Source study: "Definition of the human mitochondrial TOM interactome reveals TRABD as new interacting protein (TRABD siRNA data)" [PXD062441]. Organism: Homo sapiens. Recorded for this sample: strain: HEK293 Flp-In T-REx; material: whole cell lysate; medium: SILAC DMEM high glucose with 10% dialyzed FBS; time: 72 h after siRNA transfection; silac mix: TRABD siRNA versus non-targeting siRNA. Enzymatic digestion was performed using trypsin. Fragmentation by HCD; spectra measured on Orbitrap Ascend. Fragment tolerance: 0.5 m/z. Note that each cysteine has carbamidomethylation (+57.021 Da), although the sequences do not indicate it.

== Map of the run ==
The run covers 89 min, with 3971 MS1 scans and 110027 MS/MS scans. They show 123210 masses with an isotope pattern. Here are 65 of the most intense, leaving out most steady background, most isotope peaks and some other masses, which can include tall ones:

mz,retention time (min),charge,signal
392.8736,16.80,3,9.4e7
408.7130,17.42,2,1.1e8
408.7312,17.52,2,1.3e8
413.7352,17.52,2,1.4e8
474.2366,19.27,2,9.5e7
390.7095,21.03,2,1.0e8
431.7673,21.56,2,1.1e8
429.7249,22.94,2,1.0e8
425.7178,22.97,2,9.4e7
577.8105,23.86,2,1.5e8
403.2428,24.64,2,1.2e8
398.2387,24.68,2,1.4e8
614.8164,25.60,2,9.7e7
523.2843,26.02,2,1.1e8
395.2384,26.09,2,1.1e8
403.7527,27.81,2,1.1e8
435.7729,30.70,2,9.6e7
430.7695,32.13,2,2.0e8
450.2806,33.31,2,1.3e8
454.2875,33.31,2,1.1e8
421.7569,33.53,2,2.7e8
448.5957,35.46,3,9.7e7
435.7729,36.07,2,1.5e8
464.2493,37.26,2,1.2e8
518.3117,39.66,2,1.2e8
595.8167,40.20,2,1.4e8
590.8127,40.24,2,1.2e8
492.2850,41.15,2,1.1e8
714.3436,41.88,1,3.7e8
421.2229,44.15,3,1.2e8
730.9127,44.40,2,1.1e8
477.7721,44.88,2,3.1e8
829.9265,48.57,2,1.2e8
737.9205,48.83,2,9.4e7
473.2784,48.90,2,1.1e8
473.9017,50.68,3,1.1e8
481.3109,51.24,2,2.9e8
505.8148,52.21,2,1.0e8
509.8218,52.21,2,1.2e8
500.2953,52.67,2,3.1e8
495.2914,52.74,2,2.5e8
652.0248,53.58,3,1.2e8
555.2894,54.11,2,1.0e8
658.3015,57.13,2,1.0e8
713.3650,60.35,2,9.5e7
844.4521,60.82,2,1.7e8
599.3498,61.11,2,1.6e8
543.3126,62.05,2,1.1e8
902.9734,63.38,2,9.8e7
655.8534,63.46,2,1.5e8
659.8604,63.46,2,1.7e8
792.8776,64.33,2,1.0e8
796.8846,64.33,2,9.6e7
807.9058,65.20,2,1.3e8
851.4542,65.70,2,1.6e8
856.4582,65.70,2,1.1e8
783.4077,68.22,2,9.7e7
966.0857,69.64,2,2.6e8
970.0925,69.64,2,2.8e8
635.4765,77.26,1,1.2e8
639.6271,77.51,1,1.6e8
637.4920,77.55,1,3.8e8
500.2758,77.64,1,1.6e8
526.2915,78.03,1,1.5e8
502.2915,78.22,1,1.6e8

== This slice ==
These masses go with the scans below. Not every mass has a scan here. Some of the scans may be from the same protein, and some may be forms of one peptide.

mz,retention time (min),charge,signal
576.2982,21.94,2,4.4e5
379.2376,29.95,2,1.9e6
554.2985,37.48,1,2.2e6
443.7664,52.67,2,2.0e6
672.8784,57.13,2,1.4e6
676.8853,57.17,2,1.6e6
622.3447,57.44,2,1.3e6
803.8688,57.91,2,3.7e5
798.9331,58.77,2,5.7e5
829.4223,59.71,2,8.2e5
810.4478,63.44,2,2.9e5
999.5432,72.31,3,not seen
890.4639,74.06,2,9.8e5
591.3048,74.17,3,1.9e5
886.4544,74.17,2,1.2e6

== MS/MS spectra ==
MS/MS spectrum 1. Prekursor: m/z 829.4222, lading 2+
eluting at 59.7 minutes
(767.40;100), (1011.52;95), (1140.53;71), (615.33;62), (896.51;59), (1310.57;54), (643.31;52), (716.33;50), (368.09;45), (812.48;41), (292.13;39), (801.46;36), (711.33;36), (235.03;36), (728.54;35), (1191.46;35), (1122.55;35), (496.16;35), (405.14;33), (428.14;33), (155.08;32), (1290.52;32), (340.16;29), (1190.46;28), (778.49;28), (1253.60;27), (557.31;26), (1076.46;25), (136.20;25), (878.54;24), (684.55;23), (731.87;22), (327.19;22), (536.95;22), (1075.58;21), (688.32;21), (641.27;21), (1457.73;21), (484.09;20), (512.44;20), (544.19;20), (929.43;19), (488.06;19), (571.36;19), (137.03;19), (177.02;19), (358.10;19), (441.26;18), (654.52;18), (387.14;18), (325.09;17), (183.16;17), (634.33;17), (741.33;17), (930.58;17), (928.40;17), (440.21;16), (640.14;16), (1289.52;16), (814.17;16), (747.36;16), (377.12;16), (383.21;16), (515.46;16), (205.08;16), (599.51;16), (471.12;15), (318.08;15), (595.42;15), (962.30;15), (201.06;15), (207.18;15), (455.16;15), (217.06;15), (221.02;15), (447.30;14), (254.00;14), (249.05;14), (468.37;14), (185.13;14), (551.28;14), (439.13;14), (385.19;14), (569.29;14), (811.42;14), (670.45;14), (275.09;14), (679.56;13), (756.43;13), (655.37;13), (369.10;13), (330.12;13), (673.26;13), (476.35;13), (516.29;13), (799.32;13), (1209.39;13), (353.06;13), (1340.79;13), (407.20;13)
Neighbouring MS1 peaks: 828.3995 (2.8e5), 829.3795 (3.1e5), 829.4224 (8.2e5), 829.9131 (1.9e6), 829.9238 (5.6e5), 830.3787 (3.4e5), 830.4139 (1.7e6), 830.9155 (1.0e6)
Peak annotations:
* 155.08 = y1
* 327.19 = y3
* 428.14 = y4
* 557.31 = y5
* 670.45 = y6
* 767.40 = y7
* 896.51 = y8
* 1011.52 = y9
* 1140.53 = y10
* 1253.60 = y11
* 1310.57 = y12
* 1457.73 = y13
* 201.06 = b2
* 405.14 = b4
* 183.16 = b2-18
* 330.12 = b3-18
* 387.14 = b4-18
* 377.12 = a4
Sequence: LSFGLEDEPLETATK[+8.0142]
Probability correct: 0.99
Alternative assignments: none close

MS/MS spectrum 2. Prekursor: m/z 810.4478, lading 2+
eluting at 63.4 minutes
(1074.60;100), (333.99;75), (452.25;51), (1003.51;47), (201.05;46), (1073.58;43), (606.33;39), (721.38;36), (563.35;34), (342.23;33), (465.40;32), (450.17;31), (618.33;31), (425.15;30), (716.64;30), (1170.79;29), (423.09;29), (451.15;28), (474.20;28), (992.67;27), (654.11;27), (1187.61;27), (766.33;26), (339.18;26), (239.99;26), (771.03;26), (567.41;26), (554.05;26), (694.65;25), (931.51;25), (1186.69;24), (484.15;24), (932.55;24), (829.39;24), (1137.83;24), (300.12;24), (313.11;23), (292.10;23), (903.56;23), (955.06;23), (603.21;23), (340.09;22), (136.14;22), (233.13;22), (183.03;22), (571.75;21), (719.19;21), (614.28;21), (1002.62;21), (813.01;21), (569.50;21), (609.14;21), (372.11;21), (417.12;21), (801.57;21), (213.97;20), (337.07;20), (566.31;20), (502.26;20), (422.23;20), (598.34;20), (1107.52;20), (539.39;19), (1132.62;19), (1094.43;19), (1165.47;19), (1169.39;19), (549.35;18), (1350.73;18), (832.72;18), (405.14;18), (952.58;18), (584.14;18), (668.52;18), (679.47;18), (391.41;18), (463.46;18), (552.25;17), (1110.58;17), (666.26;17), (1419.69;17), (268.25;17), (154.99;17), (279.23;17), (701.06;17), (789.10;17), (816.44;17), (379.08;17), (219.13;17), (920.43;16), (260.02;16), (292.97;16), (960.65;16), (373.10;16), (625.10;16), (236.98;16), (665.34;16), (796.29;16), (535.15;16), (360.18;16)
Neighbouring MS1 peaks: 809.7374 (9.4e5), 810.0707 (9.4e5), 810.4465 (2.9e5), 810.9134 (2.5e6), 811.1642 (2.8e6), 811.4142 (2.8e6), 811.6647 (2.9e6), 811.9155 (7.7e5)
Peak annotations:
* 154.99 = y1
* 268.25 = y2
* 422.23 = y4
* 606.33 = y6
* 766.33 = y7
* 992.67 = y9
* 1107.52 = y10
* 1419.69 = y14
* 201.05 = b2
* 183.03 = b2-18
* 239.99 = b3-18
* 372.11 = a5
* 801.57 = precursor-18^2
Sequence: TVGAALDILCPSGPIK[+8.0142]
Probability correct: 0.35
Alternative assignments: none close

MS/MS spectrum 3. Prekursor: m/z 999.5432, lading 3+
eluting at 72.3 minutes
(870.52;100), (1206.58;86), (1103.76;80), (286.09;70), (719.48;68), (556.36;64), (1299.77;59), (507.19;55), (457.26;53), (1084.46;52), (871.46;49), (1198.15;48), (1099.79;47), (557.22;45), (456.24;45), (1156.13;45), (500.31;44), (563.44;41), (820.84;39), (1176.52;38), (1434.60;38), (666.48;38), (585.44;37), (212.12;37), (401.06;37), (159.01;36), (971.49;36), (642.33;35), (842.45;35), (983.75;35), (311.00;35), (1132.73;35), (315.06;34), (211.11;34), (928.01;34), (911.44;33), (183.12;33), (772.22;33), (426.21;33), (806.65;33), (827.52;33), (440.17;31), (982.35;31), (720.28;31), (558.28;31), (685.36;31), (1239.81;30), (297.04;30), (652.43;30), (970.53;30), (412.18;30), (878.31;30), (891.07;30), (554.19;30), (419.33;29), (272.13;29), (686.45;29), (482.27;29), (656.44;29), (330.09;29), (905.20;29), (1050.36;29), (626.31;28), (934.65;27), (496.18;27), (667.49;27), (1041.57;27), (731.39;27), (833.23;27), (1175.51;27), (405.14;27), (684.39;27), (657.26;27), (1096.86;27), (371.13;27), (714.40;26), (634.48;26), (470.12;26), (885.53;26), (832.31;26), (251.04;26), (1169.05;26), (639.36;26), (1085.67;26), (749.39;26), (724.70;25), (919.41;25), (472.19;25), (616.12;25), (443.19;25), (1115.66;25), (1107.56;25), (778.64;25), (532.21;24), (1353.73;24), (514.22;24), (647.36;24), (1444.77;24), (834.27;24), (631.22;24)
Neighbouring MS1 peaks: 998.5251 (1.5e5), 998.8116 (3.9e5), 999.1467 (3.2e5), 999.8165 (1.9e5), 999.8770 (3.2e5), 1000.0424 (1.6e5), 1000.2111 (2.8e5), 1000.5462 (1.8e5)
Peak annotations:
* 563.44 = y5
* 719.48 = y7
* 806.65 = y8
* 1103.76 = y11
* 1239.81 = y12
* 1353.73 = y13
* 820.84 = y15^2
* 928.01 = y17^2
* 1099.79 = y20^2
* 1156.13 = y21^2
* 1206.58 = y22^2
* 1299.77 = y23^2
* 870.52 = b15-18^2
* 514.22 = y14^3 or b9^2
* 585.44 = b5 or y16^3
* 720.28 = y7 iso1
Sequence: LGDLWTLDIDTLTWNK[+8.0142]PSLSGVAPLPR[+10.0083]
Probability correct: 0.99
Alternative assignments: none close

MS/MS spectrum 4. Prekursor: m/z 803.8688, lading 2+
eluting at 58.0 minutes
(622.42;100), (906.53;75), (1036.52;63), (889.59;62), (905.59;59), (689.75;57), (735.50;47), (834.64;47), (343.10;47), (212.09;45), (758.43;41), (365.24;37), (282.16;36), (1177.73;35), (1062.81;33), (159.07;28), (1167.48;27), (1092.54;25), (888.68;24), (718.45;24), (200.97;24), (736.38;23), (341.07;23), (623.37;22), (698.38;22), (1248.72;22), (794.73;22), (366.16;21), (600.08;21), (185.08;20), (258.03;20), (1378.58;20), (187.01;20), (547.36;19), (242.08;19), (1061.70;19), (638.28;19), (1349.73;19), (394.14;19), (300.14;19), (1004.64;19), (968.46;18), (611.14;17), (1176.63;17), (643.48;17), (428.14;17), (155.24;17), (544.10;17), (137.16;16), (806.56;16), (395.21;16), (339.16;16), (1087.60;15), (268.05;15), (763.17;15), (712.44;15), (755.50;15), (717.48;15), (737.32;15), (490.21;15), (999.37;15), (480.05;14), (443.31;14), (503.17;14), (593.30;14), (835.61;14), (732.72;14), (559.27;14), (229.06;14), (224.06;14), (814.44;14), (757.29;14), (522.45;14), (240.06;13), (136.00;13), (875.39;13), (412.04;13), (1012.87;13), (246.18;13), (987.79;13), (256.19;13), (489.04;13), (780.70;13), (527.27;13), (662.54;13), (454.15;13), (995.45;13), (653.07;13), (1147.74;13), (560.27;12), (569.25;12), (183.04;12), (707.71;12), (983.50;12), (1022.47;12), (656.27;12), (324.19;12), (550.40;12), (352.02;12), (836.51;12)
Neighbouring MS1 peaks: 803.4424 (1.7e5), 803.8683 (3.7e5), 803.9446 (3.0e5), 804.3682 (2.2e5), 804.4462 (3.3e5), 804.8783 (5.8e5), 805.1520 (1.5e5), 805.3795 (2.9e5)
Peak annotations:
* 155.24 = y1
* 242.08 = y2
* 341.07 = y3
* 428.14 = y4
* 643.48 = y7
* 758.43 = y8
* 889.59 = y9
* 1036.52 = y10
* 1167.48 = y11
* 1378.58 = y13
* 689.75 = y13^2
* 229.06 = b2
* 718.45 = b6
* 137.16 = y1-18
Sequence: DIPNMFMDSAGSVSK[+8.0142]
Probability correct: 0.99
Alternative assignments: none close

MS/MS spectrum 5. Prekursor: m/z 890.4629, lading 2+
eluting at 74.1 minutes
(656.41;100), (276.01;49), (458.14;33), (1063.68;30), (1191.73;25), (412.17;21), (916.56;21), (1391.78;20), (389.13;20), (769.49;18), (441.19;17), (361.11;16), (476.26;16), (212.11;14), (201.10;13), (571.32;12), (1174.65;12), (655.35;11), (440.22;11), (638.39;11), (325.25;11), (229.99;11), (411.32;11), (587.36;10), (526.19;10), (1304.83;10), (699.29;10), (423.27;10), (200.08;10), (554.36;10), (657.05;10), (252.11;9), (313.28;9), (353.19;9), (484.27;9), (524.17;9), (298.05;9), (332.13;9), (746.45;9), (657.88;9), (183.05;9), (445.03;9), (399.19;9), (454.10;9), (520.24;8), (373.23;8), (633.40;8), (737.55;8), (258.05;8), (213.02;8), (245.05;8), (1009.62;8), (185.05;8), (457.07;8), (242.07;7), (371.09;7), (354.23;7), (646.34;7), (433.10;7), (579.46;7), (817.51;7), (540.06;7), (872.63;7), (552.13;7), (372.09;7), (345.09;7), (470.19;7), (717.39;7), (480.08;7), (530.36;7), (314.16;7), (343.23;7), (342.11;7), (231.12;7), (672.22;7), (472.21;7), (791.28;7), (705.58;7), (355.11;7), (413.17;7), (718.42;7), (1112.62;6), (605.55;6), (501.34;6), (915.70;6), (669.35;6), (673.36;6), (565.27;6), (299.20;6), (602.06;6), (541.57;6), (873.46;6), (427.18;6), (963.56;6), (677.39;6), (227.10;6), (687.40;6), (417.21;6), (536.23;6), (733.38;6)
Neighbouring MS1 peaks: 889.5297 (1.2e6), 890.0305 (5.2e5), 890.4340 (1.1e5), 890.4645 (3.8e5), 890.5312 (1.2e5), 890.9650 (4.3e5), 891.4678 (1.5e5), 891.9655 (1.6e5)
Peak annotations:
* 212.11 = y2
* 325.25 = y3
* 412.17 = y4
* 656.41 = y6
* 769.49 = y7
* 916.56 = y8
* 1063.68 = y9
* 1191.73 = y10
* 1304.83 = y11
* 1391.78 = y12
* 276.01 = b2
* 389.13 = b3
* 476.26 = b4
* 717.39 = b6
* 638.39 = y6-18
* 1174.65 = y10-17
* 258.05 = b2-18
* 371.09 = b3-18
* 458.14 = b4-18
* 571.32 = b5-18
* 699.29 = b6-18
* 361.11 = a3
* 413.17 = y4 iso1
Sequence: CDISLQFFLPFSLGK[+8.0142]
Probability correct: 0.99
Alternative assignments: none close

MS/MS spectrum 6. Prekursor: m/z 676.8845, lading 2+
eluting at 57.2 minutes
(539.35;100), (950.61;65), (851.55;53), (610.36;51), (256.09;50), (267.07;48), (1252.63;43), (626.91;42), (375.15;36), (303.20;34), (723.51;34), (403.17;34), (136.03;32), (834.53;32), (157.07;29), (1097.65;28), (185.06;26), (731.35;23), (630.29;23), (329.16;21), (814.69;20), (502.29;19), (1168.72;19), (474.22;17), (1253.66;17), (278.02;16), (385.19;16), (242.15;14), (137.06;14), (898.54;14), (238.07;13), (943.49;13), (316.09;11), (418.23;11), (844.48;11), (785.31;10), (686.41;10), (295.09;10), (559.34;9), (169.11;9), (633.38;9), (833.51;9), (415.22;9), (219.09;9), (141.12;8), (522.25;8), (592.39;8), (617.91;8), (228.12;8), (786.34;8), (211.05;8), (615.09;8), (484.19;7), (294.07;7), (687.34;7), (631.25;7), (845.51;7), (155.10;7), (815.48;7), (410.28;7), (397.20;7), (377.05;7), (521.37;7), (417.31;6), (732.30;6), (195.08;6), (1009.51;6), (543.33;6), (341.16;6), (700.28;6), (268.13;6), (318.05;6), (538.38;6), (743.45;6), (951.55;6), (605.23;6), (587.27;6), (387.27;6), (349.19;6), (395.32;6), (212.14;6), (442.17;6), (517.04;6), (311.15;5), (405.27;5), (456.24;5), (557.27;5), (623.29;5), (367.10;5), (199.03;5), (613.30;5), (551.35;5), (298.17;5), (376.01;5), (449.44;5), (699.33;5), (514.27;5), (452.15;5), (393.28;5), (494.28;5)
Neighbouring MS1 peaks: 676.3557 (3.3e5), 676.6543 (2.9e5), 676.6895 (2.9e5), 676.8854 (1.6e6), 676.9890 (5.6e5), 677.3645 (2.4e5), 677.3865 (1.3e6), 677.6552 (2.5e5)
Peak annotations:
* 155.10 = y1
* 242.15 = y2
* 329.16 = y3
* 442.17 = y4
* 539.35 = y5
* 610.36 = y6
* 723.51 = y7
* 851.55 = y8
* 950.61 = y9
* 1097.65 = y10
* 1168.72 = y11
* 633.38 = y12^2
* 185.06 = b2
* 256.09 = b3
* 403.17 = b4
* 502.29 = b5
* 630.29 = b6
* 743.45 = b7
* 311.15 = y3-18
* 521.37 = y5-18
* 522.25 = y5-17
* 592.39 = y6-18
* 833.51 = y8-18
* 834.53 = y8-17
* 238.07 = b3-18
* 385.19 = b4-18
* 484.19 = b5-18
* 613.30 = b6-17
* 157.07 = a2
* 228.12 = a3
* 474.22 = a5
* 631.25 = b6 iso1
* 951.55 = y9 iso1
Sequence: SPAFVQLAPLSSK[+8.0142]
Probability correct: 0.99
Alternative assignments: none close

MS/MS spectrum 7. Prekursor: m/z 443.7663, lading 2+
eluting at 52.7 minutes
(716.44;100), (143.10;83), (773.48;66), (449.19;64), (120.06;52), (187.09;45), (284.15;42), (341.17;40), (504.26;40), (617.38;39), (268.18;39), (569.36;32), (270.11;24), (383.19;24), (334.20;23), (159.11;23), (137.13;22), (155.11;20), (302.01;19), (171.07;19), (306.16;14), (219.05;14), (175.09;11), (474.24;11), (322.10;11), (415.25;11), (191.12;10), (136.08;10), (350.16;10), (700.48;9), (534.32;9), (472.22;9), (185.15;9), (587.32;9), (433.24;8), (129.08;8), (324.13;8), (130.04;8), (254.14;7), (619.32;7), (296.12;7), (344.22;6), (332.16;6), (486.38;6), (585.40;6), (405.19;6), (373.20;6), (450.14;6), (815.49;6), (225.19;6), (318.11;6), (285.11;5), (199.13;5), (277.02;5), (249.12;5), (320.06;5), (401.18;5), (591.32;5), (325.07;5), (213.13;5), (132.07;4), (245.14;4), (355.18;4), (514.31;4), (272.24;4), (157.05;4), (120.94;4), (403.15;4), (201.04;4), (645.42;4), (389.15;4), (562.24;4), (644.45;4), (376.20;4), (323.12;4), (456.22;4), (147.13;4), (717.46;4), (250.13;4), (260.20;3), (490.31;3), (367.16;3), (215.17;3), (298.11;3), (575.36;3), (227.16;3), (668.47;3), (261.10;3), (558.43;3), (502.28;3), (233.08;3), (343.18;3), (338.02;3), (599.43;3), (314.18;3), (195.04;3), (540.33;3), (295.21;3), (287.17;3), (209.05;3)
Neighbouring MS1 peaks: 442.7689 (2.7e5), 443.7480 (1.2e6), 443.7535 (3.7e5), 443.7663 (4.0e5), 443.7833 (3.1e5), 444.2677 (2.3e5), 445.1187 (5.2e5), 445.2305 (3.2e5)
Peak annotations:
* 155.11 = y1
* 341.17 = y2
* 504.26 = y3
* 617.38 = y4
* 716.44 = y5
* 773.48 = y6
* 171.07 = b2
* 270.11 = b3
* 383.19 = b4
* 137.13 = y1-18
* 324.13 = y2-17
* 143.10 = a2
* 136.08 = imm Y
* 159.11 = imm W
* 717.46 = y5 iso1
Sequence: LGVLYWK[+8.0142]
Probability correct: 0.99
Alternative assignments: none close

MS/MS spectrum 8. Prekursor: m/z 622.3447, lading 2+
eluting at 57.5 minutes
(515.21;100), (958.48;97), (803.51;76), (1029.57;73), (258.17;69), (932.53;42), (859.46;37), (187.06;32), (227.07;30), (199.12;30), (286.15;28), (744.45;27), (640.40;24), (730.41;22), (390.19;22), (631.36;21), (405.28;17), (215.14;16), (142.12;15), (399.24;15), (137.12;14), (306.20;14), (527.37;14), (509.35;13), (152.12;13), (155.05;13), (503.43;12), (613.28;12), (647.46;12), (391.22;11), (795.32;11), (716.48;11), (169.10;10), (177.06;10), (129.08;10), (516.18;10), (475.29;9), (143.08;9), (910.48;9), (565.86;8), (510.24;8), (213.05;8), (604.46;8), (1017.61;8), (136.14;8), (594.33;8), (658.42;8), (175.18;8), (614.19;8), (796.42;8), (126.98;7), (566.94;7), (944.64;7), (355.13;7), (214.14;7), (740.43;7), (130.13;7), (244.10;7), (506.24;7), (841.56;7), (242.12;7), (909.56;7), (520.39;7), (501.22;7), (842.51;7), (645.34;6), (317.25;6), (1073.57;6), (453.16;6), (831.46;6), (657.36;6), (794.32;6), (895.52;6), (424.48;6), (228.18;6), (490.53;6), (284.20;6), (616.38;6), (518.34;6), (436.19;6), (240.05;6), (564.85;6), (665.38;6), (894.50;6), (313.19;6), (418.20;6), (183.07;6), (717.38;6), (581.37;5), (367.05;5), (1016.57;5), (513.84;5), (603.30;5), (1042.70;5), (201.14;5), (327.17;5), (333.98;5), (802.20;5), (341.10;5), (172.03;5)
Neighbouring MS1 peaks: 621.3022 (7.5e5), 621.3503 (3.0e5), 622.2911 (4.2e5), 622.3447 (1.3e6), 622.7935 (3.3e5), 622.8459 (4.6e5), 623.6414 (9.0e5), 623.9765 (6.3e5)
Peak annotations:
* 155.05 = y1
* 286.15 = y2
* 399.24 = y3
* 527.37 = y4
* 640.40 = y5
* 803.51 = y6
* 932.53 = y7
* 1029.57 = y8
* 515.21 = y8^2
* 565.86 = y9^2
* 215.14 = b2
* 958.48 = b8
* 137.12 = y1-18
* 509.35 = y4-18
* 187.06 = a2
* 284.20 = a3
* 613.28 = precursor-18^2
* 136.14 = imm Y
Sequence: LTPEYLQLMK[+8.0142]
Probability correct: 0.99
Alternative assignments: none close

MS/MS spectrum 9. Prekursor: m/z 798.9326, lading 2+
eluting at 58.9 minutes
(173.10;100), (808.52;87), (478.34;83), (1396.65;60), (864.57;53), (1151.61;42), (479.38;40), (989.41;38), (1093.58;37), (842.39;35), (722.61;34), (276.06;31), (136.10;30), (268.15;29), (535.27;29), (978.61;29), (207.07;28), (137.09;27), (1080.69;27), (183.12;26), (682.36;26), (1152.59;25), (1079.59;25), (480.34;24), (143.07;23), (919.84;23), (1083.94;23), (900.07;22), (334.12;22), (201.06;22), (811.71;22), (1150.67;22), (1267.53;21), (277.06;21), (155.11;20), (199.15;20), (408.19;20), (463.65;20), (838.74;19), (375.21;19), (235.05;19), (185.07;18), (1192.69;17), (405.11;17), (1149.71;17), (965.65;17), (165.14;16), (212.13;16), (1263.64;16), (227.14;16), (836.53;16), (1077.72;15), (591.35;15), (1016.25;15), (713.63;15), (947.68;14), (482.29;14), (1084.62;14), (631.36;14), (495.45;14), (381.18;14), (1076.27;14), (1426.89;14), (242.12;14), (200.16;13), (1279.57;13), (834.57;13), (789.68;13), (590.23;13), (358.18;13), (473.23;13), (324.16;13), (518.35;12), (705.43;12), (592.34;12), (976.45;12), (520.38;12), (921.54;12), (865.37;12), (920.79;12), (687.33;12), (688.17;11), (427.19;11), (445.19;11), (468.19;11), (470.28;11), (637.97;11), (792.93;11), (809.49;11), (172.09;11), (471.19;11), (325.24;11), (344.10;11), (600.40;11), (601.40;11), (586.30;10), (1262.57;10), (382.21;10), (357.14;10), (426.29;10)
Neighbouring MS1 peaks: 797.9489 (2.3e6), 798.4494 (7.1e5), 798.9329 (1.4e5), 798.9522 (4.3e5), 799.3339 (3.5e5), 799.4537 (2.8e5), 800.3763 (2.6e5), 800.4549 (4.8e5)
Peak annotations:
* 185.07 = y1
* 427.19 = y3
* 808.52 = y7
* 921.54 = y8
* 978.61 = y9
* 1093.58 = y10
* 1192.69 = y11
* 1263.64 = y12
* 235.05 = b2
* 334.12 = b3
* 207.07 = a2
* 591.35 = a6
* 405.11 = b4 or y7^2
* 136.10 = imm Y
* 809.49 = y7 iso1
Sequence: AYVAVDGIPQGVLER[+10.0083]
Probability correct: 0.99
Alternative assignments: none close

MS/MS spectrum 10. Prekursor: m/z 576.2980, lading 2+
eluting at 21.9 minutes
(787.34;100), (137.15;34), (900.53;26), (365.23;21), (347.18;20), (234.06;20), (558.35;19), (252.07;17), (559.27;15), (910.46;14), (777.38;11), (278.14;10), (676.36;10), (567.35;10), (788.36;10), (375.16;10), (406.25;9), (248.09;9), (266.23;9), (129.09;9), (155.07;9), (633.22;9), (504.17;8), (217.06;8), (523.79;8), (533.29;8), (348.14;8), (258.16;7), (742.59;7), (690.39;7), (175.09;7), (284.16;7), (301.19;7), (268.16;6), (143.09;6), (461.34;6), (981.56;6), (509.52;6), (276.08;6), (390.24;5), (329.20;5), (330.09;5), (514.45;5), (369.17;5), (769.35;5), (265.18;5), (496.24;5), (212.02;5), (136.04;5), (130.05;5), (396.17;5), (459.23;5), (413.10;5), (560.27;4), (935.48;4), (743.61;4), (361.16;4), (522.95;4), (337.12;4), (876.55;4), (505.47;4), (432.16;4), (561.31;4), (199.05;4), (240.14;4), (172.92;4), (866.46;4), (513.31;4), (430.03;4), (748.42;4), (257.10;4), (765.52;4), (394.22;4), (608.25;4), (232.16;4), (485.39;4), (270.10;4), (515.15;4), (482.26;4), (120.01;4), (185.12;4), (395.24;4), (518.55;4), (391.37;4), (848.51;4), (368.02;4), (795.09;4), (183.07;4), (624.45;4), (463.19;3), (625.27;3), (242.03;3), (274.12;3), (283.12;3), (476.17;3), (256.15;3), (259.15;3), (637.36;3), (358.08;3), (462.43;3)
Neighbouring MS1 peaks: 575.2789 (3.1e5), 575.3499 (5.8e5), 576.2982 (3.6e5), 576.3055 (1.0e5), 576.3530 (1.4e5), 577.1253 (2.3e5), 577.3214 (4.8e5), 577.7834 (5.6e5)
Peak annotations:
* 155.07 = y1
* 284.16 = y2
* 413.10 = y3
* 690.39 = y5
* 787.34 = y6
* 900.53 = y7
* 252.07 = b2
* 365.23 = b3
* 137.15 = y1-18
* 266.23 = y2-18
* 396.17 = y3-17
* 769.35 = y6-18
* 234.06 = b2-18
* 347.18 = b3-18
* 558.35 = b5-18
* 567.35 = precursor-18^2
* 136.04 = imm Y
* 788.36 = y6 iso1
Sequence: DK[+8.0142]LPNYEEK[+8.0142]
Probability correct: 0.99
Alternative assignments: none close

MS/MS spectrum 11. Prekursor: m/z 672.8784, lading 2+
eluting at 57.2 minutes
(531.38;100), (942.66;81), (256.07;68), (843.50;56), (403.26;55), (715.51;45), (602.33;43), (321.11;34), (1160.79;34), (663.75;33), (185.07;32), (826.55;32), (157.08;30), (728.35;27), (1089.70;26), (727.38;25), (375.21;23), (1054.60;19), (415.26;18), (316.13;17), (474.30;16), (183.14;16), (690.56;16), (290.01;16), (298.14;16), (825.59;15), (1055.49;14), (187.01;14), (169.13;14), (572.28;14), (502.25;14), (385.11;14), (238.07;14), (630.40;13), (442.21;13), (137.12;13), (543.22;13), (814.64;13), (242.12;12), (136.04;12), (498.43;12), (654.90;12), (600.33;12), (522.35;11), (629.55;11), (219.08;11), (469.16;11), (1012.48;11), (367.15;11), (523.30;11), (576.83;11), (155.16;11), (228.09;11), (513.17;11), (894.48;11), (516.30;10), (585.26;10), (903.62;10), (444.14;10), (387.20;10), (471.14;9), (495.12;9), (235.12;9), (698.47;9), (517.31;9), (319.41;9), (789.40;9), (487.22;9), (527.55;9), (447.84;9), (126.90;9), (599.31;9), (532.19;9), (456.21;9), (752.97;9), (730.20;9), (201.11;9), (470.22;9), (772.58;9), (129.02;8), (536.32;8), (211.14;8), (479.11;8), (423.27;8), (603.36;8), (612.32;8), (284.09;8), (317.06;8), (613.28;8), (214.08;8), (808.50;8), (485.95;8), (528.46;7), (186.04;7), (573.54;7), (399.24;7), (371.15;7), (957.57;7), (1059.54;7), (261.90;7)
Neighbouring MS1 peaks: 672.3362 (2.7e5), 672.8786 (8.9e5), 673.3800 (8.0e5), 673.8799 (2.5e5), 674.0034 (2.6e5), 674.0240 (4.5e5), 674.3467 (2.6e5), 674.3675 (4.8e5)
Relative to scan 6, this peptide measures about 8.01 Da lighter. Shared peaks include that scan's b2, b3, b4, b5 and b6. Shifted by that mass: scan 6's y3 to 321.11, y5 to 531.38, y6 to 602.33, y7 to 715.51, y8 to 843.50.
Peak annotations:
* 321.11 = y3
* 531.38 = y5
* 602.33 = y6
* 715.51 = y7
* 843.50 = y8
* 942.66 = y9
* 1089.70 = y10
* 1160.79 = y11
* 629.55 = y12^2
* 185.07 = b2
* 256.07 = b3
* 403.26 = b4
* 502.25 = b5
* 630.40 = b6
* 814.64 = b8
* 698.47 = y7-17
* 825.59 = y8-18
* 238.07 = b3-18
* 385.11 = b4-18
* 612.32 = b6-18
* 894.48 = b9-17
* 157.08 = a2
* 228.09 = a3
* 375.21 = a4
* 474.30 = a5
* 663.75 = precursor-18^2
* 532.19 = y5 iso1
* 603.36 = y6 iso1
Sequence: SPAFVQLAPLSSK
Probability correct: 0.99
Alternative assignments: none close

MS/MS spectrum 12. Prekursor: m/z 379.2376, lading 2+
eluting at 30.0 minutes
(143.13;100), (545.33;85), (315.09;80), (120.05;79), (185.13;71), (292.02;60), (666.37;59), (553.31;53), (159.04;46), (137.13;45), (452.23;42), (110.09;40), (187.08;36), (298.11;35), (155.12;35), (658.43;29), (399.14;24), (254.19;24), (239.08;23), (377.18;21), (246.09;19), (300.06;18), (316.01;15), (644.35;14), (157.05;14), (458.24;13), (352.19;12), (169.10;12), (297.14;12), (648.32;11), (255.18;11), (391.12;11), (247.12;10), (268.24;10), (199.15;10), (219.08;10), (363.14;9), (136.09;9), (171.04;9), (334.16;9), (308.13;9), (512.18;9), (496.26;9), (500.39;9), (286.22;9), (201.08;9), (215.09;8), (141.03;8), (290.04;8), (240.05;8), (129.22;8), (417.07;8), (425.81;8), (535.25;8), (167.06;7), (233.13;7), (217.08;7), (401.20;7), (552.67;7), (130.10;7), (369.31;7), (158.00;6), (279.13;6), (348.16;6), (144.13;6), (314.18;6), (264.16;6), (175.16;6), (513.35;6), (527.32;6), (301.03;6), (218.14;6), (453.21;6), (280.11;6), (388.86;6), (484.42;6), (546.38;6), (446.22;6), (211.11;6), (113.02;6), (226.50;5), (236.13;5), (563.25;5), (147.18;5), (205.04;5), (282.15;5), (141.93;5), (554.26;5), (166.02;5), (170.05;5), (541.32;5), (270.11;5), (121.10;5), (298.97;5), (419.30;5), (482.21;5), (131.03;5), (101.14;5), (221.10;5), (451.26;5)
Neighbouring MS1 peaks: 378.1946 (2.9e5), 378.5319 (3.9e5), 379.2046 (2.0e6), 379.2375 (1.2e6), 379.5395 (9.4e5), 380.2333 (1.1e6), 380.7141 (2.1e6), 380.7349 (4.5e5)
Peak annotations:
* 155.12 = y1
* 254.19 = y2
* 401.20 = y3
* 458.24 = y4
* 545.33 = y5
* 658.43 = y6
* 300.06 = b3
* 137.13 = y1-18
* 236.13 = y2-18
* 527.32 = y5-18
* 282.15 = b3-18
* 185.13 = a2
* 120.05 = imm F
* 546.38 = y5 iso1
Sequence: VISGFVK[+8.0142]
Probability correct: 0.99
Alternative assignments: none close

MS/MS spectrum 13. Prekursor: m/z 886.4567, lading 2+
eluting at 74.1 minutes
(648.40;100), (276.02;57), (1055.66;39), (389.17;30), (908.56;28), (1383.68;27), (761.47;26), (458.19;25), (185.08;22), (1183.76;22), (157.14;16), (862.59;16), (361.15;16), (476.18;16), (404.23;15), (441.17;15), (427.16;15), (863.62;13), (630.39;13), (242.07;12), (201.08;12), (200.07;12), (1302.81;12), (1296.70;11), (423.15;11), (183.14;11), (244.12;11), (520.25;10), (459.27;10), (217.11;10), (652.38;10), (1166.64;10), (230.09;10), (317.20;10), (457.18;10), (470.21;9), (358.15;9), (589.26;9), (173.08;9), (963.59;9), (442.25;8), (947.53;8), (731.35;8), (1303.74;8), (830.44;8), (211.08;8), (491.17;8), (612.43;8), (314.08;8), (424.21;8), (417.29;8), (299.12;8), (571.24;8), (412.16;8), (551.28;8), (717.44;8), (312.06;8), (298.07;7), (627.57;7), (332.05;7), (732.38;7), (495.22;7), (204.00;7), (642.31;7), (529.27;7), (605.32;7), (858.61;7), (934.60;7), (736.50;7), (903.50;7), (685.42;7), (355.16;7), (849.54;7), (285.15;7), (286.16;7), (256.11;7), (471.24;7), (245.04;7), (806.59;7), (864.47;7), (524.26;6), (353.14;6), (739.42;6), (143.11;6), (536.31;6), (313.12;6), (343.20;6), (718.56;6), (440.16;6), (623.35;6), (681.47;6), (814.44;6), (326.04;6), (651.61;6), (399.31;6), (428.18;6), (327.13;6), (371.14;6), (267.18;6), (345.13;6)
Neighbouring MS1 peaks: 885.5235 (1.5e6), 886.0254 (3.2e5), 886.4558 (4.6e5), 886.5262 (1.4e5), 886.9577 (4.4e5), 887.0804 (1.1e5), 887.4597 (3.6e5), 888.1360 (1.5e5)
Relative to scan 5, this peptide measures about 8.01 Da lighter. The peaks in common include scan 5's b2, b3, b4 and b6. Shifted by that mass: scan 5's y2 to 204.00, y3 to 317.20, y4 to 404.23, y6 to 648.40, y7 to 761.47.
Peak annotations:
* 204.00 = y2
* 317.20 = y3
* 404.23 = y4
* 551.28 = y5
* 648.40 = y6
* 761.47 = y7
* 908.56 = y8
* 1055.66 = y9
* 1183.76 = y10
* 1296.70 = y11
* 1383.68 = y12
* 806.59 = y14^2
* 276.02 = b2
* 389.17 = b3
* 476.18 = b4
* 589.26 = b5
* 717.44 = b6
* 299.12 = y3-18
* 630.39 = y6-18
* 1166.64 = y10-17
* 371.14 = b3-18
* 458.19 = b4-18
* 571.24 = b5-18
* 361.15 = a3
* 459.27 = b4-18 iso1
Sequence: CDISLQFFLPFSLGK
Probability correct: 0.99
Alternative assignments: none close

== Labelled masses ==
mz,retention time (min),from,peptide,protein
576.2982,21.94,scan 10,DK[+8.0142]LPNYEEK[+8.0142],ADI1
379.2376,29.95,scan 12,VISGFVK[+8.0142],NOC3L
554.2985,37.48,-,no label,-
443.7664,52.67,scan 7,LGVLYWK[+8.0142],ADI1
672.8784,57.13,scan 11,SPAFVQLAPLSSK,HCFC1
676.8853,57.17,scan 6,SPAFVQLAPLSSK[+8.0142],HCFC1
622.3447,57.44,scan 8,LTPEYLQLMK[+8.0142],ERLIN2
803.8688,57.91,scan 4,DIPNMFMDSAGSVSK[+8.0142],ERLIN2
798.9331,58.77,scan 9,AYVAVDGIPQGVLER[+10.0083],GLB1
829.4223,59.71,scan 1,LSFGLEDEPLETATK[+8.0142],ERLIN2
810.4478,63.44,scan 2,TVGAALDILCPSGPIK[+8.0142] (only a guess),"GLB1, if the peptide is right"
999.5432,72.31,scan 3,LGDLWTLDIDTLTWNK[+8.0142]PSLSGVAPLPR[+10.0083],HCFC1
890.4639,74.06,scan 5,CDISLQFFLPFSLGK[+8.0142],XRCC5
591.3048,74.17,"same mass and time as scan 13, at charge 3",CDISLQFFLPFSLGK,XRCC5
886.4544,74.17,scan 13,CDISLQFFLPFSLGK,XRCC5

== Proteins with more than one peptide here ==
- Scans 1, 4 and 8: 3 peptides of Erlin-2 (ERLIN2, O94905). These scans cover residues 276-285, 300-314 and 323-337 of its 339 residues.
- Scans 3, 6 and 11: 2 peptides of Host cell factor 1 (HCFC1, P51610). These scans cover residues 229-255 and 1205-1217 of its 2035 residues.
- Scans 7 and 10: 2 peptides of Acireductone dioxygenase (ADI1, Q9BV57). These scans cover residues 34-40 and 72-80 of its 179 residues.